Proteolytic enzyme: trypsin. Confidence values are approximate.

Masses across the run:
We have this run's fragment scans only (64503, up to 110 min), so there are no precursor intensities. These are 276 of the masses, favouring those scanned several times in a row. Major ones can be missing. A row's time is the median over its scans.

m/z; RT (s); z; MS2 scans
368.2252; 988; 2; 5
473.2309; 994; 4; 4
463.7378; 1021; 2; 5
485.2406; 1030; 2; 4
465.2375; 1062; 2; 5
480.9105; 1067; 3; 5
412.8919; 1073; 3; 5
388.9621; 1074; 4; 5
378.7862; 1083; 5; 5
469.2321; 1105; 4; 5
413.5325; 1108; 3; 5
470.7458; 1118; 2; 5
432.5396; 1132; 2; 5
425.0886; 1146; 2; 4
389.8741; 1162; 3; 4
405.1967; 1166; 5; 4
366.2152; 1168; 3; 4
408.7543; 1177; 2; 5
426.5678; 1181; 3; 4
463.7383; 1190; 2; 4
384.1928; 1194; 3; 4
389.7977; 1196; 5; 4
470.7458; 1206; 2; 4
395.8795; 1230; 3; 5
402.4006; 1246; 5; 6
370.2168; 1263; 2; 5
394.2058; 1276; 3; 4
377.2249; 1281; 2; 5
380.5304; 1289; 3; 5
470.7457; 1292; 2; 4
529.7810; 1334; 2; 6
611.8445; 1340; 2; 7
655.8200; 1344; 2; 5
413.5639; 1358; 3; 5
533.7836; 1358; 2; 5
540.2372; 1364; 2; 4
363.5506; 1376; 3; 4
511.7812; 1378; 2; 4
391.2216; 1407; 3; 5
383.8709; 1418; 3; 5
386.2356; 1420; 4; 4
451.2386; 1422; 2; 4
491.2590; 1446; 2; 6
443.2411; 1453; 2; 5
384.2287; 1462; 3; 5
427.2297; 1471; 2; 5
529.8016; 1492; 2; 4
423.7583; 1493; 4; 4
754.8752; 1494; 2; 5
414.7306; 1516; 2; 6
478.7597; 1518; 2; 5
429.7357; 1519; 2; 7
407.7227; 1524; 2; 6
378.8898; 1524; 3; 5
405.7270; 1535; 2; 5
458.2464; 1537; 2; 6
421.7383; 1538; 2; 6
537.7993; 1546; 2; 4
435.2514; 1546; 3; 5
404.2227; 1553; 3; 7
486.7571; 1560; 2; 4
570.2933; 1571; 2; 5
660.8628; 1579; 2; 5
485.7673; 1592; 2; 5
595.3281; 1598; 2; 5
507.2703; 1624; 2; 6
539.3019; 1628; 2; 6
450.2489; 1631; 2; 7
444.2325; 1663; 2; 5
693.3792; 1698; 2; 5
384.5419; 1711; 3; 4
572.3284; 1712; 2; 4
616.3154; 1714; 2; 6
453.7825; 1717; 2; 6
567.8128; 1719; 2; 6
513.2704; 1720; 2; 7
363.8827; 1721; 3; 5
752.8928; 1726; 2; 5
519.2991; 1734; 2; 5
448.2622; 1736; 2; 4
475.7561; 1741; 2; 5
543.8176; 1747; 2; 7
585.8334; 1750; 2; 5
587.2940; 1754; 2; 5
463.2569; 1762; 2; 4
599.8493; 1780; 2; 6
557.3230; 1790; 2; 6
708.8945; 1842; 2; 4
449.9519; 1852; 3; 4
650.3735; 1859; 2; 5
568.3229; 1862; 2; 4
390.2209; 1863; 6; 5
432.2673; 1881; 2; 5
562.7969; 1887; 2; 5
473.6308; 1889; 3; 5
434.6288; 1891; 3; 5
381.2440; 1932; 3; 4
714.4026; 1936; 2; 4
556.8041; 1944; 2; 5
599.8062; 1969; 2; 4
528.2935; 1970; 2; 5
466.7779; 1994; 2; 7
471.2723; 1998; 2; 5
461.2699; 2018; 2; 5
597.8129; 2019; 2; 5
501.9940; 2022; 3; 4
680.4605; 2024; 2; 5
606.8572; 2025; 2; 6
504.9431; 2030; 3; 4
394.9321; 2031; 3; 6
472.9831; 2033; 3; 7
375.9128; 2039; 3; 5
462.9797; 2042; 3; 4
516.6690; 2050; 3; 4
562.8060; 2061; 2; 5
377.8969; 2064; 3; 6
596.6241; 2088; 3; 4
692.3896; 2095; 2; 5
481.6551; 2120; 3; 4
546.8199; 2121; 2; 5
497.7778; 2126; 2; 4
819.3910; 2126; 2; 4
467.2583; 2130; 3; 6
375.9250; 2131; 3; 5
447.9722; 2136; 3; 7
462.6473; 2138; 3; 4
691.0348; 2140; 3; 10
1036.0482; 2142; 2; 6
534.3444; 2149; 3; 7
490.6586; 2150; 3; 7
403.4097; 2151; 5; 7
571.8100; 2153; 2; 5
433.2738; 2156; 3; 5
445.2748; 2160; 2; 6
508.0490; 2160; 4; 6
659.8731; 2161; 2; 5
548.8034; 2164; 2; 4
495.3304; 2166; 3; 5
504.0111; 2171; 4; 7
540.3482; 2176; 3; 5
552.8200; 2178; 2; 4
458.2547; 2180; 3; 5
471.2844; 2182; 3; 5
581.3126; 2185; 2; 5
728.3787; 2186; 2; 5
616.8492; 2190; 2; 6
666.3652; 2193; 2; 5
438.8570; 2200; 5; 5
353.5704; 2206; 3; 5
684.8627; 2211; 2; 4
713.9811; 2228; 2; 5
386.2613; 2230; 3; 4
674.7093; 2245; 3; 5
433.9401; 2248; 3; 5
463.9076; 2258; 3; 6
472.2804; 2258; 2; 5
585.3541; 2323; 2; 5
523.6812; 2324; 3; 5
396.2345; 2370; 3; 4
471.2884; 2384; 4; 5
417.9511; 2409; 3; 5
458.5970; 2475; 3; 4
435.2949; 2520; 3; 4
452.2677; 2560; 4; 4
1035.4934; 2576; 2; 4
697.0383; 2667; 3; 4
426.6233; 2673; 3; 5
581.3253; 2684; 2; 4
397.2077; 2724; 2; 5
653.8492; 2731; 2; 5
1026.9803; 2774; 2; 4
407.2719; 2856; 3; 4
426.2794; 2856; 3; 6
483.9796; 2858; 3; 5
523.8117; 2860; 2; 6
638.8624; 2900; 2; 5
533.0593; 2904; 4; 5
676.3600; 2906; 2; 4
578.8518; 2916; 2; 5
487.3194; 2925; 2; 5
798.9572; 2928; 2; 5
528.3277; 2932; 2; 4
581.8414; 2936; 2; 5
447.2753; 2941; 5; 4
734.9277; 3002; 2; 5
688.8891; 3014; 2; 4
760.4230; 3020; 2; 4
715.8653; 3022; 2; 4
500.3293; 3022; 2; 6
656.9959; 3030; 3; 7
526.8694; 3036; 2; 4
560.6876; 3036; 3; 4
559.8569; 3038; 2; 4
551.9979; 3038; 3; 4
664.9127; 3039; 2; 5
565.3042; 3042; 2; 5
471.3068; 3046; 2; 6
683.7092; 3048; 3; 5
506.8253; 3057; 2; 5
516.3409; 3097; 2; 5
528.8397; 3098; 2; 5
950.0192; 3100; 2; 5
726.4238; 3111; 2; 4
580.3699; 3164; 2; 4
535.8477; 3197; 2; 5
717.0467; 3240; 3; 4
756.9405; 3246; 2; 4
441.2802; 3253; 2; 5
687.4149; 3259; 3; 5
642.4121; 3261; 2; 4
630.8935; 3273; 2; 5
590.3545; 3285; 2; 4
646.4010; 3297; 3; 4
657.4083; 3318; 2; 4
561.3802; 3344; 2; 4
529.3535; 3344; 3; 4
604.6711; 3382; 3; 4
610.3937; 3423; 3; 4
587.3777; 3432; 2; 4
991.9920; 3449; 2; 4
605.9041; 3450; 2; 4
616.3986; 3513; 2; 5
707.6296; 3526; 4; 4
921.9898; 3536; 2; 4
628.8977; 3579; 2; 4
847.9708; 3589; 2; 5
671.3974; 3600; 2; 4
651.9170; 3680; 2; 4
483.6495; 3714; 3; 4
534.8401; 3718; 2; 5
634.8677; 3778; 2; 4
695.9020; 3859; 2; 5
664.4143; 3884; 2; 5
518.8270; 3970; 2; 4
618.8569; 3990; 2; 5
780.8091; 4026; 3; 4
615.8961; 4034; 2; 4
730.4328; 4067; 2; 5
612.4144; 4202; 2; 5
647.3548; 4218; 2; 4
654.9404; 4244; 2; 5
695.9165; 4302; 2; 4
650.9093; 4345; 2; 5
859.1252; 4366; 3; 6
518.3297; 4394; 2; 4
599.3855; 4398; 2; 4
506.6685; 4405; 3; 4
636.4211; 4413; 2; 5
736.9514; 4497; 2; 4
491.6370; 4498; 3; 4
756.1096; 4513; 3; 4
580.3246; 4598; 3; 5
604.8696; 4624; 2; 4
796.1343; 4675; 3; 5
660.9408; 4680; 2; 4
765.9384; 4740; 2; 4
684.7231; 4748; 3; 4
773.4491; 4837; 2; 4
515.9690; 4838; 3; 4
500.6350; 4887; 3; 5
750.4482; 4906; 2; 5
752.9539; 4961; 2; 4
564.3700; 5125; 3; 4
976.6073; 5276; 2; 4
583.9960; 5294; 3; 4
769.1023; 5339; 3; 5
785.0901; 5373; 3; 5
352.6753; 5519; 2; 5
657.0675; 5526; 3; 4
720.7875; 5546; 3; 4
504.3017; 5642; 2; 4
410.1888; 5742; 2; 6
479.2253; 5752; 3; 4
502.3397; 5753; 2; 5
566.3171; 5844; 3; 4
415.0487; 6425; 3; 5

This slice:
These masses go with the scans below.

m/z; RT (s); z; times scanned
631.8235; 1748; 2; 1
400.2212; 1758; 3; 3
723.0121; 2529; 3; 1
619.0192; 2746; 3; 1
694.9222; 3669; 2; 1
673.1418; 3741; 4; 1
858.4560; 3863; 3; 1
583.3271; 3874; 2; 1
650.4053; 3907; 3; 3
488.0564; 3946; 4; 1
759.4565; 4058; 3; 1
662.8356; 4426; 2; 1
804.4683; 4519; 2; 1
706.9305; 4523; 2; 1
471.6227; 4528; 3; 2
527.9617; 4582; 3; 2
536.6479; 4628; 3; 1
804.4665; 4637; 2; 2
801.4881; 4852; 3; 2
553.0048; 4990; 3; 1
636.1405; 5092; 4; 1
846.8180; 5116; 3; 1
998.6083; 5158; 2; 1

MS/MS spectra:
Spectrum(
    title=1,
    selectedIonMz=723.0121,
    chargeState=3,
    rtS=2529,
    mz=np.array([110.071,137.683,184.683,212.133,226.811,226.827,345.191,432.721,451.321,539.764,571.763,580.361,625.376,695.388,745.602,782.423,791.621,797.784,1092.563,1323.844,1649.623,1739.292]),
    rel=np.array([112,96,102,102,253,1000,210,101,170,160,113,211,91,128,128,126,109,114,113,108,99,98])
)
Candidates, best first:
- [+304.2071]-M[+15.9949]QHFYDNESDEK[+304.2071]: near certain, 99%
Marked peaks:
  110.071 Imm-H
  432.721 b(4)²⁺
  451.321 y(1)
  571.763 b(6)²⁺
  580.361 y(2)
  695.388 y(3)
  782.423 y(4)

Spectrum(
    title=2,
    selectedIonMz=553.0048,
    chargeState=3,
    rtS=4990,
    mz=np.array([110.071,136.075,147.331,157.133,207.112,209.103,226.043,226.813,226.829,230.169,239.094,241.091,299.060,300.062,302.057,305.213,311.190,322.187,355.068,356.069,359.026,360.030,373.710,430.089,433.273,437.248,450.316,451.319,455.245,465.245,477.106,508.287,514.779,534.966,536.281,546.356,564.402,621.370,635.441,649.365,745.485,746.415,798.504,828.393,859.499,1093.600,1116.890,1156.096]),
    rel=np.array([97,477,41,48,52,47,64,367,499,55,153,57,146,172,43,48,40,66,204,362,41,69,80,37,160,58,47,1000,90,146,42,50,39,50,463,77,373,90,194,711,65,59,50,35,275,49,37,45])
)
Candidates, best first:
- DLVHAIPLYAIK[+304.2071]: near certain, 99%
Marked peaks:
  110.071 Imm-H
  136.075 Imm-Y
  209.103 int(HA)
  305.213 tag ion
  322.187 int(HAI)
  373.710 b(7)²⁺
  437.248 a(4)
  451.319 y(1)
  465.245 b(4)
  508.287 a(5)
  536.281 b(5)
  564.402 y(2)
  621.370 a(6)
  635.441 y(3)
  649.365 b(6)
  746.415 b(7)
  798.504 y(4)
  859.499 b(8)
  1093.600 b(10)

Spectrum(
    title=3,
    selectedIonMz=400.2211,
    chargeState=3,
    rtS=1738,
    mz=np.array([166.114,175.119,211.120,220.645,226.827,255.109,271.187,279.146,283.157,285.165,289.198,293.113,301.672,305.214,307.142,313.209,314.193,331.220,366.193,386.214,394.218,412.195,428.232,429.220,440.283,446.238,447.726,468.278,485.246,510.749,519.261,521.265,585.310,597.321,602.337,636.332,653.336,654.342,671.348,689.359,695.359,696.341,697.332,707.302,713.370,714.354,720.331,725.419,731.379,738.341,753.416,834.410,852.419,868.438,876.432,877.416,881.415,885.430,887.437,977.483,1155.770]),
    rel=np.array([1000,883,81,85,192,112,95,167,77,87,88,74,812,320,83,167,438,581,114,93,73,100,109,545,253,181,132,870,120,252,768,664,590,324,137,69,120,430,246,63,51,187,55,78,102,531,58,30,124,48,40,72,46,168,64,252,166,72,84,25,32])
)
Candidates, best first:
- [+304.2071]-YEGVDRR: near certain, 99%
Marked peaks:
  166.114 y(2)²⁺
  175.119 y(1)
  301.672 y(5)²⁺
  305.214 tag ion
  313.209 y(2)-H2O
  314.193 y(2)-NH3
  331.220 y(2)
  366.193 y(6)²⁺
  394.218 prec-H2O³⁺
  428.232 y(3)-H2O
  429.220 y(3)-NH3
  440.283 a(1)
  468.278 b(1)
  585.310 y(5)-NH3
  597.321 b(2)
  602.337 y(5)
  636.332 b(3)-H2O
  654.342 b(3)
  713.370 y(6)-H2O
  714.354 y(6)-NH3
  725.419 a(4)
  731.379 y(6)
  753.416 b(4)
  868.438 b(5)

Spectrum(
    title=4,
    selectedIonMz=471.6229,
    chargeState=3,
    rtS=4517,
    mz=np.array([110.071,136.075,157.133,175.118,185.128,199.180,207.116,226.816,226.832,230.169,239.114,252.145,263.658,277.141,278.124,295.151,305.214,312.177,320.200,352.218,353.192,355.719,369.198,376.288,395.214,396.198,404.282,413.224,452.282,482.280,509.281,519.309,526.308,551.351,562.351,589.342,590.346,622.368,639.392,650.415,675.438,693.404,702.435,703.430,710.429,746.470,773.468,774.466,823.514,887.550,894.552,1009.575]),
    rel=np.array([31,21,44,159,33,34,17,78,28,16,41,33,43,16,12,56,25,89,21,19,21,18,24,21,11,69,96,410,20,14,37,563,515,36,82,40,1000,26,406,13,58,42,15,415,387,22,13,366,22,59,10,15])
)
Candidates, best first:
- [+304.2071]-VDALALITHR: near certain, 99%
Marked peaks:
  110.071 Imm-H
  157.133 int(AL-CO)
  175.118 y(1)
  185.128 int(AL)
  207.116 y(3)²⁺
  239.114 int(TH)
  263.658 y(4)²⁺
  295.151 y(2)-NH3
  305.214 tag ion
  312.177 y(2)
  320.200 y(5)²⁺
  355.719 y(6)²⁺
  376.288 a(1)
  395.214 y(3)-H2O
  396.198 y(3)-NH3
  404.282 b(1)
  413.224 y(3)
  509.281 y(4)-NH3
  519.309 b(2)
  526.308 y(4)
  562.351 a(3)
  590.346 b(3)
  622.368 y(5)-NH3
  639.392 y(5)
  675.438 a(4)
  693.404 y(6)-NH3
  703.430 b(4)
  710.429 y(6)
  746.470 a(5)
  774.466 b(5)
  823.514 y(7)
  887.550 b(6)
  894.552 y(8)
  1009.575 y(9)

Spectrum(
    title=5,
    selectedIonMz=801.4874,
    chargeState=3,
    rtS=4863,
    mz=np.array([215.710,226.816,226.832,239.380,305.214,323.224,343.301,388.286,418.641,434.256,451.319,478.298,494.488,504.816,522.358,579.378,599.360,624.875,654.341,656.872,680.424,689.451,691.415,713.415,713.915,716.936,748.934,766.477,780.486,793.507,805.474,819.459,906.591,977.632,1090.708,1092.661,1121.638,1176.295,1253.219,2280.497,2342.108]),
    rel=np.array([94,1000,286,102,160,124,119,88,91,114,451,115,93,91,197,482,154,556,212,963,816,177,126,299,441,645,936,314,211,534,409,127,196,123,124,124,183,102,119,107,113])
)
Candidates, best first:
- [+304.2071]-K[+304.2071]AM[+15.9949]LEDIAILTGAK[+304.2071]: near certain, 99%
Marked peaks:
  305.214 tag ion
  451.319 y(1)
  478.298 b(3)²⁺
  522.358 y(2)
  579.378 y(3)
  599.360 b(5)²⁺
  656.872 b(6)²⁺
  680.424 y(4)
  713.415 b(7)²⁺
  713.915 b(7)²⁺ M+1
  748.934 b(8)²⁺
  793.507 y(5)
  805.474 b(9)²⁺
  906.591 y(6)
  977.632 y(7)
  1090.708 y(8)

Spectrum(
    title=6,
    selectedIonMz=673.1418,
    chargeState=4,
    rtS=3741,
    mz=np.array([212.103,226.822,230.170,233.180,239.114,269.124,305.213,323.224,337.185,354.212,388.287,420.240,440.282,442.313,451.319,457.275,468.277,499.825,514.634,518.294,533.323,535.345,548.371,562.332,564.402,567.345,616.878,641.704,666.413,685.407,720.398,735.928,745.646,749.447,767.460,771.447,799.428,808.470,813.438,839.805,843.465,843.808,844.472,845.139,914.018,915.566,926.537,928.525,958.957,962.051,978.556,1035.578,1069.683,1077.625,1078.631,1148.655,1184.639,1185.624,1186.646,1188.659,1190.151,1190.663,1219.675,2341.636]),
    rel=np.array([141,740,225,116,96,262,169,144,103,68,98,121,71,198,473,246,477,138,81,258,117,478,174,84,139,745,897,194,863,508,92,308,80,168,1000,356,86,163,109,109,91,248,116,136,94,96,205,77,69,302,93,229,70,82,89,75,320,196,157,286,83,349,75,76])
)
Candidates, best first:
- [+304.2071]-YVVTPNGLATHYADK[+304.2071]K[+304.2071]: near certain, 99%
Marked peaks:
  212.103 int(PN)
  239.114 int(TH)
  269.124 int(PNG)
  305.213 tag ion
  440.282 a(1)
  442.313 y(2)²⁺
  451.319 y(1)
  457.275 y(6)³⁺
  468.277 b(1)
  499.825 y(3)²⁺
  514.634 y(8)³⁺
  535.345 y(4)²⁺
  567.345 b(2)
  616.878 y(5)²⁺
  641.704 y(12)³⁺
  666.413 b(3)
  685.407 y(6)²⁺
  720.398 b(11)-H2O²⁺
  735.928 y(7)²⁺
  749.447 b(4)-H2O
  767.460 b(4)
  771.447 y(8)²⁺
  962.051 y(12)²⁺
  978.556 b(6)
  1035.578 b(7)
  1069.683 y(4)
  1148.655 b(8)

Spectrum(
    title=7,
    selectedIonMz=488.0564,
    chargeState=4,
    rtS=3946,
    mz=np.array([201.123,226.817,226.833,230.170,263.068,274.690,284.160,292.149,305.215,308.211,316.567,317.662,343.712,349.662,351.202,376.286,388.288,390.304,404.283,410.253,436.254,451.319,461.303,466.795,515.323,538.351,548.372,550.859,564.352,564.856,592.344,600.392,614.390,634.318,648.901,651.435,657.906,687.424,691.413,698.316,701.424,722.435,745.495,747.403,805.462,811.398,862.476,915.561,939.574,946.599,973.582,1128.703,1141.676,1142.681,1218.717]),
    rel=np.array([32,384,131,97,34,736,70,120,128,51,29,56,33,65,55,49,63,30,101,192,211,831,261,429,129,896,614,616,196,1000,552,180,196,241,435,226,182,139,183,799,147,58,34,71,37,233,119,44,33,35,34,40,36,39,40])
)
Candidates, best first:
- [+304.2071]-SASIRIPVVSSPK[+304.2071]: near certain, 99%
Marked peaks:
  201.123 int(SI)
  274.690 y(2)²⁺
  305.215 tag ion
  410.253 b(5)²⁺
  451.319 y(1)
  466.795 b(6)²⁺
  515.323 b(7)²⁺
  548.372 y(2)
  564.856 b(8)²⁺
  614.390 b(9)²⁺
  648.901 b(10)-H2O²⁺
  657.906 b(10)²⁺
  701.424 b(11)²⁺
  722.435 y(4)
  915.561 b(6)-NH3
  1128.703 b(8)

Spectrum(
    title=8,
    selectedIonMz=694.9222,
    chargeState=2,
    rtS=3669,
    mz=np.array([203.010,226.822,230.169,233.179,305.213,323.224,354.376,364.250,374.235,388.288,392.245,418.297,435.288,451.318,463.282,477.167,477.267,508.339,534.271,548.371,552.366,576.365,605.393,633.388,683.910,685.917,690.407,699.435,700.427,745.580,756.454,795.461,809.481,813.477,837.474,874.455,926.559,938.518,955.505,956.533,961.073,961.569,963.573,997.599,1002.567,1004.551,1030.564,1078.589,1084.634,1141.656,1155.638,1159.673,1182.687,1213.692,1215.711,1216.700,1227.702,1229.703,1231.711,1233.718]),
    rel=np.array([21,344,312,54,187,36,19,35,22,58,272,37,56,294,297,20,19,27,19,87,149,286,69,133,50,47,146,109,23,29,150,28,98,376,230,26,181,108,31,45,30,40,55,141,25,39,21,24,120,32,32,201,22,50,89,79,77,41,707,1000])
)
Candidates, best first:
- [+304.2071]-SALGGFTK[+304.2071]: near certain, 99%
Marked peaks:
  305.213 tag ion
  364.250 a(1)
  392.245 b(1)
  435.288 a(2)
  451.318 y(1)
  463.282 b(2)
  548.371 a(3)
  552.366 y(2)
  576.365 b(3)
  605.393 a(4)
  633.388 b(4)
  685.917 prec-H2O²⁺
  690.407 b(5)
  699.435 y(3)
  756.454 y(4)
  795.461 y(5)-H2O
  809.481 a(6)
  813.477 y(5)
  837.474 b(6)
  926.559 y(6)
  938.518 b(7)
  997.599 y(7)

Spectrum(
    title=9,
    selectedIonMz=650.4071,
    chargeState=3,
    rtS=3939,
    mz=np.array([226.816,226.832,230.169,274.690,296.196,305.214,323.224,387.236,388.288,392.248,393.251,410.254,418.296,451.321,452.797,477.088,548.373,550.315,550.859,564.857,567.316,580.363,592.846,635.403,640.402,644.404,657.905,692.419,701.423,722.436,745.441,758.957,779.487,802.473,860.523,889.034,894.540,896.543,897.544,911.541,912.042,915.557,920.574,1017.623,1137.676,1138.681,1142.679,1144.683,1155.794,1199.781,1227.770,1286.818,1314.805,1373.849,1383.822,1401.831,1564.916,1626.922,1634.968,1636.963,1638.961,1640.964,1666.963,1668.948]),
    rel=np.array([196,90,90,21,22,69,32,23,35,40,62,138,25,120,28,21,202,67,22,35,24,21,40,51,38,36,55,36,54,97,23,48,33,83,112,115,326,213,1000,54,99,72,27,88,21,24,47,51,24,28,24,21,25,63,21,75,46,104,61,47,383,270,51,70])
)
The same neutral mass as scan 7, in a different charge state and at about the same time. The peaks in common include that scan's b(5)²⁺, b(8)²⁺, b(10)²⁺, b(11)²⁺, y(1), y(2), y(2)²⁺ and y(4).
Candidates, best first:
- [+304.2071]-SASIRIPVVSSPK[+304.2071]: near certain, 99%
Marked peaks:
  274.690 y(2)²⁺
  296.196 int(PVV)
  305.214 tag ion
  392.248 b(1)
  410.254 b(5)²⁺
  451.321 y(1)
  548.373 y(2)
  550.315 b(3)
  564.857 b(8)²⁺
  567.316 int(PVVSSP)
  635.403 y(3)
  644.404 prec-H2O³⁺
  657.905 b(10)²⁺
  692.419 b(11)-H2O²⁺
  701.423 b(11)²⁺
  722.436 y(4)
  779.487 y(12)²⁺
  802.473 b(5)-NH3
  915.557 b(6)-NH3
  920.574 y(6)
  1017.623 y(7)
  1199.781 a(9)
  1227.770 b(9)
  1286.818 y(9)
  1314.805 b(10)
  1373.849 a(11)
  1383.822 b(11)-H2O
  1401.831 b(11)

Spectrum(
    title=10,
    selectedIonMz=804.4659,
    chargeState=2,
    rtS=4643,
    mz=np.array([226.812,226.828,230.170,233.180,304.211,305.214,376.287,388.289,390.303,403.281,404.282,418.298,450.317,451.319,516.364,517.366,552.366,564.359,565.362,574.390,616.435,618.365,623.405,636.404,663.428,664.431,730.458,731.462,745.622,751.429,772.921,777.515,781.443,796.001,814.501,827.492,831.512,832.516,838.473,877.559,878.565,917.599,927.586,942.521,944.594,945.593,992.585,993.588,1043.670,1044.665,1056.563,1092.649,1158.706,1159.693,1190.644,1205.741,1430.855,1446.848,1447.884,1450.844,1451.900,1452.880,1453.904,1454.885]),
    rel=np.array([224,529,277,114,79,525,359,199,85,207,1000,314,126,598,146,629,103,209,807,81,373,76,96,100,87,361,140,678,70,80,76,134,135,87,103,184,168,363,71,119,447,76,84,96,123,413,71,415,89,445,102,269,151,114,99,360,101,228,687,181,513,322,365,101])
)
Candidates, best first:
- [+304.2071]-IFTDGFATK[+304.2071]: near certain, 99%
Marked peaks:
  305.214 tag ion
  390.303 a(1)
  418.298 b(1)
  451.319 y(1)
  552.366 y(2)
  565.362 b(2)
  623.405 y(3)
  781.443 b(4)
  827.492 y(5)
  838.473 b(5)
  942.521 y(6)
  1056.563 b(7)
  1190.644 y(8)
Another precursor seems to contribute: [+304.2071]-VIVDTLVNK[+304.2071]/2 at m/z 805.01, with b(2) 517.366, b(3) 616.435, y(3) 664.431, b(4) 731.462, y(4) 777.515, y(5) 878.565, b(6) 945.593, y(6) 993.588, b(7) 1044.665, b(8) 1158.706, y(8) 1205.741

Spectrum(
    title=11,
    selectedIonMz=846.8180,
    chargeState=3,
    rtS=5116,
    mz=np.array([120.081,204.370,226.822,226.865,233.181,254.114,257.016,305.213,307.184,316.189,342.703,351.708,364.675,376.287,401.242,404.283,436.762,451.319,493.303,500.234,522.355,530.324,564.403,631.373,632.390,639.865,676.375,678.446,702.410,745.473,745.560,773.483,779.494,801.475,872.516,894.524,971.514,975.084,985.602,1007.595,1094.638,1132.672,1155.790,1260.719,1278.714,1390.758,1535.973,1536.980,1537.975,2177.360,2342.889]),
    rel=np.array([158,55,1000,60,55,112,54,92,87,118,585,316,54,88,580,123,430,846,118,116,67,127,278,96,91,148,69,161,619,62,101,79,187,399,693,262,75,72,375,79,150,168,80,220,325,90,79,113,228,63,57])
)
Candidates, best first:
- [+304.2071]-PQTAVALFQPSSLDTNLK[+304.2071]: near certain, 99%
Marked peaks:
  120.081 Imm-F
  305.213 tag ion
  451.319 y(1)
  500.234 int(PSSLD)
  530.324 b(2)
  564.403 y(2)
  631.373 b(3)
  639.865 y(9)²⁺
  678.446 y(3)
  702.410 b(4)
  773.483 a(5)
  779.494 y(4)
  801.475 b(5)
  872.516 b(6)
  894.524 y(5)
  985.602 b(7)
  1007.595 y(6)
  1094.638 y(7)
  1132.672 b(8)
  1260.719 b(9)
  1278.714 y(9)

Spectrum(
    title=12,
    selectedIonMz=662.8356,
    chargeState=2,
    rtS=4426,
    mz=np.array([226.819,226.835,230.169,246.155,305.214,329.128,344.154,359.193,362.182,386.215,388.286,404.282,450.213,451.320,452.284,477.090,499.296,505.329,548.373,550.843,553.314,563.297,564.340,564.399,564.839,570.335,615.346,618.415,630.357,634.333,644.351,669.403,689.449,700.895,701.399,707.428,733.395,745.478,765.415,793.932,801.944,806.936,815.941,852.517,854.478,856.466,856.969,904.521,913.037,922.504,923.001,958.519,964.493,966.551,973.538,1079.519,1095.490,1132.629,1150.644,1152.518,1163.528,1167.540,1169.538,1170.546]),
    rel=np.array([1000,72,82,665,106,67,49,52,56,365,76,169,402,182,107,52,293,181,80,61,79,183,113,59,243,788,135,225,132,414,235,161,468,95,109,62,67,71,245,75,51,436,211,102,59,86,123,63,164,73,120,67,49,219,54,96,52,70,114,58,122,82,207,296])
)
Candidates, best first:
- [+304.2071]-FYWYDAR: very likely, 85%
Marked peaks:
  246.155 y(2)
  305.214 tag ion
  344.154 y(3)-NH3
  452.284 b(1)
  615.346 b(2)
  964.493 b(4)
  1079.519 b(5)

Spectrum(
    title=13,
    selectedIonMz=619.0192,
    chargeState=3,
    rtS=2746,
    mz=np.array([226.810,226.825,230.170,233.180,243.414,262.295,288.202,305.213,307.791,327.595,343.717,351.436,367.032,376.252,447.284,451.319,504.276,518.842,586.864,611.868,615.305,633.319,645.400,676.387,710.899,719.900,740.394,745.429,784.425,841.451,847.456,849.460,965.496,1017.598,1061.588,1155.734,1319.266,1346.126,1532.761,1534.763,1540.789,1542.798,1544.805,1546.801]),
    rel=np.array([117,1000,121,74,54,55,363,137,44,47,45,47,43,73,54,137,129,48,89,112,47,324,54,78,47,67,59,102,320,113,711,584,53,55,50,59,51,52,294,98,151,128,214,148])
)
Candidates, best first:
- [+304.2071]-AEVK[+304.2071]ADESELR: very likely, 85%
Marked peaks:
  288.202 y(2)
  305.213 tag ion
  376.252 b(1)
  504.276 y(4)
  518.842 b(4)²⁺
  611.868 b(6)²⁺
  615.305 y(5)-H2O
  633.319 y(5)
  676.387 b(7)²⁺
  710.899 b(8)-H2O²⁺
  719.900 b(8)²⁺
  740.394 y(10)²⁺
  784.425 b(9)²⁺

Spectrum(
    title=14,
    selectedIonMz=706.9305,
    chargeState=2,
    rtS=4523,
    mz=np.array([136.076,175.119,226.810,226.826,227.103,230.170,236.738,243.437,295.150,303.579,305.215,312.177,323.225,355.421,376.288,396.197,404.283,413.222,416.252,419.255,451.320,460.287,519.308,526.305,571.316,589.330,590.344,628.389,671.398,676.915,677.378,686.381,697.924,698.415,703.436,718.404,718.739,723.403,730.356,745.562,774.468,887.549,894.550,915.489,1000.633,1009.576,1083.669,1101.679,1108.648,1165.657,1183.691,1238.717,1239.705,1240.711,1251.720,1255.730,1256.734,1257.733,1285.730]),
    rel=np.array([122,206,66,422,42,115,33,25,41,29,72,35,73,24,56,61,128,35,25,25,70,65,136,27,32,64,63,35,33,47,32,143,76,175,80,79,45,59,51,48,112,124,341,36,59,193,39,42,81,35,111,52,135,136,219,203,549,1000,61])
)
The same neutral mass as scan 4, in a different charge state and at about the same time. The peaks in common include that scan's b(5), b(6), y(1), y(2), y(3), y(4), y(8) and y(9).
Candidates, best first:
- [+304.2071]-VDALALITHR: near certain, 99%
Marked peaks:
  175.119 y(1)
  295.150 y(2)-NH3
  305.215 tag ion
  312.177 y(2)
  376.288 a(1)
  396.197 y(3)-NH3
  404.283 b(1)
  413.222 y(3)
  519.308 b(2)
  526.305 y(4)
  590.344 b(3)
  697.924 prec-H2O²⁺
  698.415 prec-NH3²⁺
  703.436 b(4)
  774.468 b(5)
  887.549 b(6)
  894.550 y(8)
  1000.633 b(7)
  1009.576 y(9)
  1083.669 b(8)-H2O
  1101.679 b(8)

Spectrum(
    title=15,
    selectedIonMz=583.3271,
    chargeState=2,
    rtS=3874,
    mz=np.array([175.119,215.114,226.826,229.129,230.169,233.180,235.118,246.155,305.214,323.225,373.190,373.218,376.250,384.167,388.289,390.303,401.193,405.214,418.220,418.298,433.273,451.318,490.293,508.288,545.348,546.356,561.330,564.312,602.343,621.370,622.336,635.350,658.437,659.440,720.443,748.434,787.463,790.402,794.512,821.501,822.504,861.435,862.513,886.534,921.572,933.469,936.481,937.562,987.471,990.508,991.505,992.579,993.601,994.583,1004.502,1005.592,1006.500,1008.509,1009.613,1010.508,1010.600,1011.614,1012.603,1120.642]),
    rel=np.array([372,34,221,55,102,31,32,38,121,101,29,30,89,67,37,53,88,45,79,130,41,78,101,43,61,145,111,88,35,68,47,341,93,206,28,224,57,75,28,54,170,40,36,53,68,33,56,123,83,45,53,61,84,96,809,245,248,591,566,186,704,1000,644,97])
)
Candidates, best first:
- [+304.2071]-AGMAIWGR: very likely, 90%
Marked peaks:
  175.119 y(1)
  215.114 y(2)-NH3
  305.214 tag ion
  376.250 b(1)
  401.193 y(3)-NH3
  418.220 y(3)
  433.273 b(2)
  564.312 b(3)
  602.343 y(5)
  635.350 b(4)
  720.443 a(5)
  748.434 b(5)
  790.402 y(7)
Another precursor seems to contribute: [+304.2071]-IQLYVAR/2 at m/z 583.86, with y(2) 246.155, y(4) 508.288, b(2) 546.356, y(5) 621.370, b(3) 659.440, b(4) 822.504, b(5) 921.572

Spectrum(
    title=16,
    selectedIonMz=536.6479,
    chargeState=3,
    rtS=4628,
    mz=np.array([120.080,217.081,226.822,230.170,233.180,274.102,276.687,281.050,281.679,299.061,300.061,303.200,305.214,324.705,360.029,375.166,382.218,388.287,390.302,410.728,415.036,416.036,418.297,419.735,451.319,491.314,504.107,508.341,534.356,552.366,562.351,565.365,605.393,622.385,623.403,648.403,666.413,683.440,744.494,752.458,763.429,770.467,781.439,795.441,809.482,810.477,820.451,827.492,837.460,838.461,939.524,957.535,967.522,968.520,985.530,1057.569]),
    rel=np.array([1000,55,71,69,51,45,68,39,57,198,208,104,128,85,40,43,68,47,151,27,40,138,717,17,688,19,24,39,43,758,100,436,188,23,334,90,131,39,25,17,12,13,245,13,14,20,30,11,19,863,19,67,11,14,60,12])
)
The same neutral mass as scan 10, in a different charge state and at about the same time. Recurring here: scan 10's b(1), b(2), b(4), b(5), y(1), y(2), y(3) and y(5).
Candidates, best first:
- [+304.2071]-IFTDGFATK[+304.2071]: near certain, 99%
Marked peaks:
  120.080 Imm-F
  217.081 int(TD)
  274.102 int(TDG)
  276.687 y(2)²⁺
  303.200 y(3)-H2O²⁺
  305.214 tag ion
  390.302 a(1)
  418.297 b(1)
  451.319 y(1)
  534.356 y(2)-H2O
  552.366 y(2)
  565.365 b(2)
  605.393 y(3)-H2O
  623.403 y(3)
  648.403 b(3)-H2O
  666.413 b(3)
  752.458 y(4)-H2O
  763.429 b(4)-H2O
  770.467 y(4)
  781.439 b(4)
  809.482 y(5)-H2O
  820.451 b(5)-H2O
  827.492 y(5)
  838.461 b(5)
  957.535 a(6)
  967.522 b(6)-H2O
  968.520 b(6)-H2O M+1
  985.530 b(6)

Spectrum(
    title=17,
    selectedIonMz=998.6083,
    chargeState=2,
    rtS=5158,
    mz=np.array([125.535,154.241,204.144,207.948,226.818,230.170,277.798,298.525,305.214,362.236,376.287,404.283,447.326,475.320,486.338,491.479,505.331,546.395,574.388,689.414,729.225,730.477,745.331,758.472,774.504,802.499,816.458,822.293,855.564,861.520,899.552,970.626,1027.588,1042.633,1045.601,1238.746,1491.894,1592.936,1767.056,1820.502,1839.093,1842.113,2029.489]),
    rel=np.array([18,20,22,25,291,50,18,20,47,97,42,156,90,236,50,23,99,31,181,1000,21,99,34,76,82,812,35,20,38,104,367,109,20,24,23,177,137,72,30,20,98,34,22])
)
Candidates, best first:
- [+304.2071]-VTPGVPVLIGGTDVVLR: very likely, 90%
Marked peaks:
  305.214 tag ion
  376.287 a(1)
  404.283 b(1)
  486.338 y(4)
  505.331 b(2)
  574.388 a(3)
  689.414 y(14)-NH3²⁺
  730.477 a(5)
  758.472 b(5)
  816.458 y(8)
  1042.633 y(10)
  1238.746 y(12)
  1491.894 y(15)
  1592.936 y(16)

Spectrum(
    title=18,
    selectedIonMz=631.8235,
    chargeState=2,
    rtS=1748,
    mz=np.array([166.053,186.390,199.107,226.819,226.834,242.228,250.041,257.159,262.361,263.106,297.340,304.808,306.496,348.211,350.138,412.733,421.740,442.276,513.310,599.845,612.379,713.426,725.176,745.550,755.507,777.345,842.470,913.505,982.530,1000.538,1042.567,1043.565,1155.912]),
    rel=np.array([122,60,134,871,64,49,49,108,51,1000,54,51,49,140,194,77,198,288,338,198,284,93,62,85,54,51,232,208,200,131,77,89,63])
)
Candidates, best first:
- [+304.2071]-HAVTEASPM[+15.9949]: near certain, 99%
Marked peaks:
  166.053 y(1)
  199.107 y(2)-CH4SO
  263.106 y(2)
  348.211 b(4)-H2O²⁺
  350.138 y(3)
  412.733 b(5)-H2O²⁺
  421.740 b(5)²⁺
  442.276 b(1)
  513.310 b(2)
  612.379 b(3)
  713.426 b(4)
  842.470 b(5)
  913.505 b(6)
  982.530 b(7)-H2O
  1000.538 b(7)

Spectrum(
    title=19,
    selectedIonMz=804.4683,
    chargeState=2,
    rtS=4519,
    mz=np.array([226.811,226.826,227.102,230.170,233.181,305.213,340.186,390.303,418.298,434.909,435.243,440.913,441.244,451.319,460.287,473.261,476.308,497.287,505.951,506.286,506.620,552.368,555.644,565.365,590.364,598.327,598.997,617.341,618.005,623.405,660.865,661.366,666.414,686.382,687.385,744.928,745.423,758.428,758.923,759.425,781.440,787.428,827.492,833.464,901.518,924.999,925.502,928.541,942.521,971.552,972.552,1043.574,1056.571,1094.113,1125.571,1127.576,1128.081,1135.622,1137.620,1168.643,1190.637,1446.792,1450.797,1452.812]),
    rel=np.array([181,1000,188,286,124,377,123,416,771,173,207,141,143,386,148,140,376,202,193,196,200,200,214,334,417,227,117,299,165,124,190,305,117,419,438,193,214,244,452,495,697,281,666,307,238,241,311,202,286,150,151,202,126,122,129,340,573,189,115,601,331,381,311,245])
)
The same neutral mass as scan 16, in a different charge state, but 2 min earlier. Recurring here: that scan's b(1), b(2), b(3), b(4), y(1), y(2), y(3) and y(5).
Candidates, best first:
- [+304.2071]-IFTDGFATK[+304.2071]: near certain, 99%
Marked peaks:
  305.213 tag ion
  390.303 a(1)
  418.298 b(1)
  451.319 y(1)
  552.368 y(2)
  565.365 b(2)
  623.405 y(3)
  666.414 b(3)
  781.440 b(4)
  827.492 y(5)
  925.502 y(6)-NH3
  942.521 y(6)
  1043.574 y(7)
  1056.571 b(7)
  1190.637 y(8)

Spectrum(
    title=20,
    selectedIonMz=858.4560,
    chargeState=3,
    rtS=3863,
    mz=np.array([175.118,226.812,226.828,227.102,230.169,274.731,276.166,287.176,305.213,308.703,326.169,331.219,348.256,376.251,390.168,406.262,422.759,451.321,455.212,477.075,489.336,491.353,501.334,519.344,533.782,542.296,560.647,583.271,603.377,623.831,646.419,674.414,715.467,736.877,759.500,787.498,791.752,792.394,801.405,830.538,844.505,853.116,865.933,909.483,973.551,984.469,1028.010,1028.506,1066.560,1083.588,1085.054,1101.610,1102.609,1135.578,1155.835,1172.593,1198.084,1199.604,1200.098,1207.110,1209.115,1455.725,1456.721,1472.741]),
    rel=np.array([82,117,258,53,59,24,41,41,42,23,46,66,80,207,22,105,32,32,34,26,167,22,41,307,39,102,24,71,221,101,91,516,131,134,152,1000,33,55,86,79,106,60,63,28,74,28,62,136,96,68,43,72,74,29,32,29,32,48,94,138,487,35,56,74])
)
Candidates, best first:
- [+304.2071]-TIPVEEQPEYPGNLELERR: near certain, 99%
Marked peaks:
  175.118 y(1)
  287.176 y(4)²⁺
  305.213 tag ion
  326.169 int(PVE)
  331.219 y(2)
  390.168 int(PEY)
  406.262 b(1)
  455.212 int(PVEE)
  491.353 a(2)
  501.334 b(2)-H2O
  519.344 b(2)
  533.782 y(9)-NH3²⁺
  542.296 y(9)²⁺
  583.271 int(PVEEQ)
  623.831 y(10)²⁺
  715.467 b(4)
  736.877 y(12)²⁺
  792.394 y(13)-NH3²⁺
  844.505 b(5)
  973.551 b(6)
  1028.010 y(17)²⁺
  1028.506 y(17)²⁺ M+1
  1066.560 y(9)-NH3
  1083.588 y(9)
  1101.610 b(7)
  1102.609 b(7) M+1
  1455.725 y(12)-NH3
  1456.721 y(12)-NH3 M+1
  1472.741 y(12)

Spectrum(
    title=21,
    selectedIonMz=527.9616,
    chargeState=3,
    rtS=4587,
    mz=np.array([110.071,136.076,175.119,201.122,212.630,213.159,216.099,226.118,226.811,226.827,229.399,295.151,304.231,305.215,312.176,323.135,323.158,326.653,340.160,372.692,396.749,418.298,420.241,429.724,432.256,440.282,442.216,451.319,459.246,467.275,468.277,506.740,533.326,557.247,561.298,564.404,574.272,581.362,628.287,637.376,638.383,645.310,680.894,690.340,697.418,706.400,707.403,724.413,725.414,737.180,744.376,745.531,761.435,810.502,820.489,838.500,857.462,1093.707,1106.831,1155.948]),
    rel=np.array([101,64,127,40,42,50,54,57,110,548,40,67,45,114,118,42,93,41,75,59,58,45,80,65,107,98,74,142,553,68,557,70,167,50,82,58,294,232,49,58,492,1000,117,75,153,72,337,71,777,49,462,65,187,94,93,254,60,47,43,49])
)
Candidates, best first:
- [+304.2071]-YIGSLVADFHR: near certain, 99%
Marked peaks:
  110.071 Imm-H
  136.076 Imm-Y
  175.119 y(1)
  201.122 int(SL)
  213.159 int(LV)
  295.151 y(2)-NH3
  305.215 tag ion
  312.176 y(2)
  323.158 y(5)²⁺
  372.692 y(6)²⁺
  440.282 a(1)
  442.216 y(3)-NH3
  459.246 y(3)
  468.277 b(1)
  557.247 y(4)-NH3
  574.272 y(4)
  581.362 b(2)
  628.287 y(5)-NH3
  638.383 b(3)
  645.310 y(5)
  697.418 a(4)
  707.403 b(4)-H2O
  725.414 b(4)
  744.376 y(6)
  810.502 a(5)
  820.489 b(5)-H2O
  838.500 b(5)
  857.462 y(7)

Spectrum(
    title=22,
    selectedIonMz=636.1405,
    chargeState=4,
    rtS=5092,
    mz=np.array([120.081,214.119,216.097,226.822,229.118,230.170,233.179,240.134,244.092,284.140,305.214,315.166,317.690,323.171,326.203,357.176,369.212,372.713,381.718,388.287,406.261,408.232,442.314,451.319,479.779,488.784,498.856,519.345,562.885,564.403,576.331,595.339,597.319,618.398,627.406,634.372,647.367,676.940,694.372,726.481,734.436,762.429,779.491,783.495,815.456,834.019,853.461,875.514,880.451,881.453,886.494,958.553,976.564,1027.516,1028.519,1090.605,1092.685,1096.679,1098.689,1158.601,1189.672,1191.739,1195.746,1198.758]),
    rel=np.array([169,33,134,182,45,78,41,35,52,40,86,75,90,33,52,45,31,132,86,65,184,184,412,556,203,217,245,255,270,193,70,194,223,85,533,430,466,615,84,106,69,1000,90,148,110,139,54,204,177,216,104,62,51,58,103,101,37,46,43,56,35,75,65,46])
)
Candidates, best first:
- [+304.2071]-TIDQITNVVEQIK[+304.2071]K[+304.2071]: near certain, 99%
Marked peaks:
  214.119 int(NV)
  216.097 int(TN)
  229.118 int(ID)
  244.092 int(DQ)
  305.214 tag ion
  315.166 int(TNV)
  357.176 int(IDQ)
  406.261 b(1)
  442.314 y(2)²⁺
  451.319 y(1)
  498.856 y(3)²⁺
  519.345 b(2)
  562.885 y(4)²⁺
  618.398 y(5)-H2O²⁺
  627.406 y(5)²⁺
  634.372 b(3)
  676.940 y(6)²⁺
  726.481 y(7)²⁺
  734.436 a(4)
  762.429 b(4)
  783.495 y(8)²⁺
  834.019 y(9)²⁺
  875.514 b(5)
  958.553 b(6)-H2O
  976.564 b(6)
  1090.605 b(7)
  1189.672 b(8)

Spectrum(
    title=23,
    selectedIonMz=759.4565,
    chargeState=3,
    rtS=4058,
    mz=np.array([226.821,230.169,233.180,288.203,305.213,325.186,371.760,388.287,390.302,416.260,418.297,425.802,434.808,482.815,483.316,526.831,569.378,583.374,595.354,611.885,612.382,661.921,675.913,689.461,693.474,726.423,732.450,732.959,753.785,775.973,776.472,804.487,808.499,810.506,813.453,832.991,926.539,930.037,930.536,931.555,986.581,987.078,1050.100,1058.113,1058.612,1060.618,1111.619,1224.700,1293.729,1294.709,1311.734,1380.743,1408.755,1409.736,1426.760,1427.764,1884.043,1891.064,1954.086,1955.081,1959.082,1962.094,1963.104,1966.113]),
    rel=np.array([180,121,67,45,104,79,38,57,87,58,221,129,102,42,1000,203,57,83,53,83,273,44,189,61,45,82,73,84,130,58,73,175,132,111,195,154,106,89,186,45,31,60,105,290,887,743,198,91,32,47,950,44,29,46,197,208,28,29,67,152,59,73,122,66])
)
Candidates, best first:
- [+304.2071]-IK[+304.2071]N[+0.9840]SIGQLSNPVQIR: near certain, 99%
Marked peaks:
  288.203 y(2)
  305.213 tag ion
  325.186 int(PVQ)
  390.302 a(1)
  416.260 y(3)
  418.297 b(1)
  425.802 b(2)²⁺
  483.316 b(3)²⁺
  526.831 b(4)²⁺
  583.374 b(5)²⁺
  595.354 y(5)-NH3
  611.885 b(6)²⁺
  612.382 y(5)
  675.913 b(7)²⁺
  726.423 y(6)
  732.450 b(8)²⁺
  753.785 prec-NH3³⁺
  775.973 b(9)²⁺
  776.472 b(9)²⁺ M+1
  813.453 y(7)
  832.991 b(10)²⁺
  926.539 y(8)
  930.037 y(14)²⁺
  930.536 y(14)²⁺ M+1
  1111.619 y(10)
  1224.700 y(11)
  1293.729 y(12)-H2O
  1294.709 y(12)-NH3
  1311.734 y(12)
  1408.755 y(13)-H2O
  1409.736 y(13)-NH3
  1426.760 y(13)
  1427.764 y(13) M+1

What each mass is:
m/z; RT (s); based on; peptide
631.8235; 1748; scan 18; [+304.2071]-HAVTEASPM[+15.9949]
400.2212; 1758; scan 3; [+304.2071]-YEGVDRR
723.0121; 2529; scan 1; [+304.2071]-M[+15.9949]QHFYDNESDEK[+304.2071]
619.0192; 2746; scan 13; [+304.2071]-AEVK[+304.2071]ADESELR
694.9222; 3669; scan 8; [+304.2071]-SALGGFTK[+304.2071]
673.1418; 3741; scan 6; [+304.2071]-YVVTPNGLATHYADK[+304.2071]K[+304.2071]
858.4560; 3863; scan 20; [+304.2071]-TIPVEEQPEYPGNLELERR
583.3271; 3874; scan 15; [+304.2071]-AGMAIWGR
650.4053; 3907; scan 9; [+304.2071]-SASIRIPVVSSPK[+304.2071]
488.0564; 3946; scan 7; [+304.2071]-SASIRIPVVSSPK[+304.2071]
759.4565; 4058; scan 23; [+304.2071]-IK[+304.2071]N[+0.9840]SIGQLSNPVQIR
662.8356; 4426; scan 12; [+304.2071]-FYWYDAR
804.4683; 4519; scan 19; [+304.2071]-IFTDGFATK[+304.2071]
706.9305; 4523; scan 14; [+304.2071]-VDALALITHR
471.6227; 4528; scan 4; [+304.2071]-VDALALITHR
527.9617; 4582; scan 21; [+304.2071]-YIGSLVADFHR
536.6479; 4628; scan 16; [+304.2071]-IFTDGFATK[+304.2071]
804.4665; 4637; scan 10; [+304.2071]-IFTDGFATK[+304.2071]
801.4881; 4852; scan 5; [+304.2071]-K[+304.2071]AM[+15.9949]LEDIAILTGAK[+304.2071]
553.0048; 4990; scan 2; DLVHAIPLYAIK[+304.2071]
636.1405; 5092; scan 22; [+304.2071]-TIDQITNVVEQIK[+304.2071]K[+304.2071]
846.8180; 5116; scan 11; [+304.2071]-PQTAVALFQPSSLDTNLK[+304.2071]
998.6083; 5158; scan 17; [+304.2071]-VTPGVPVLIGGTDVVLR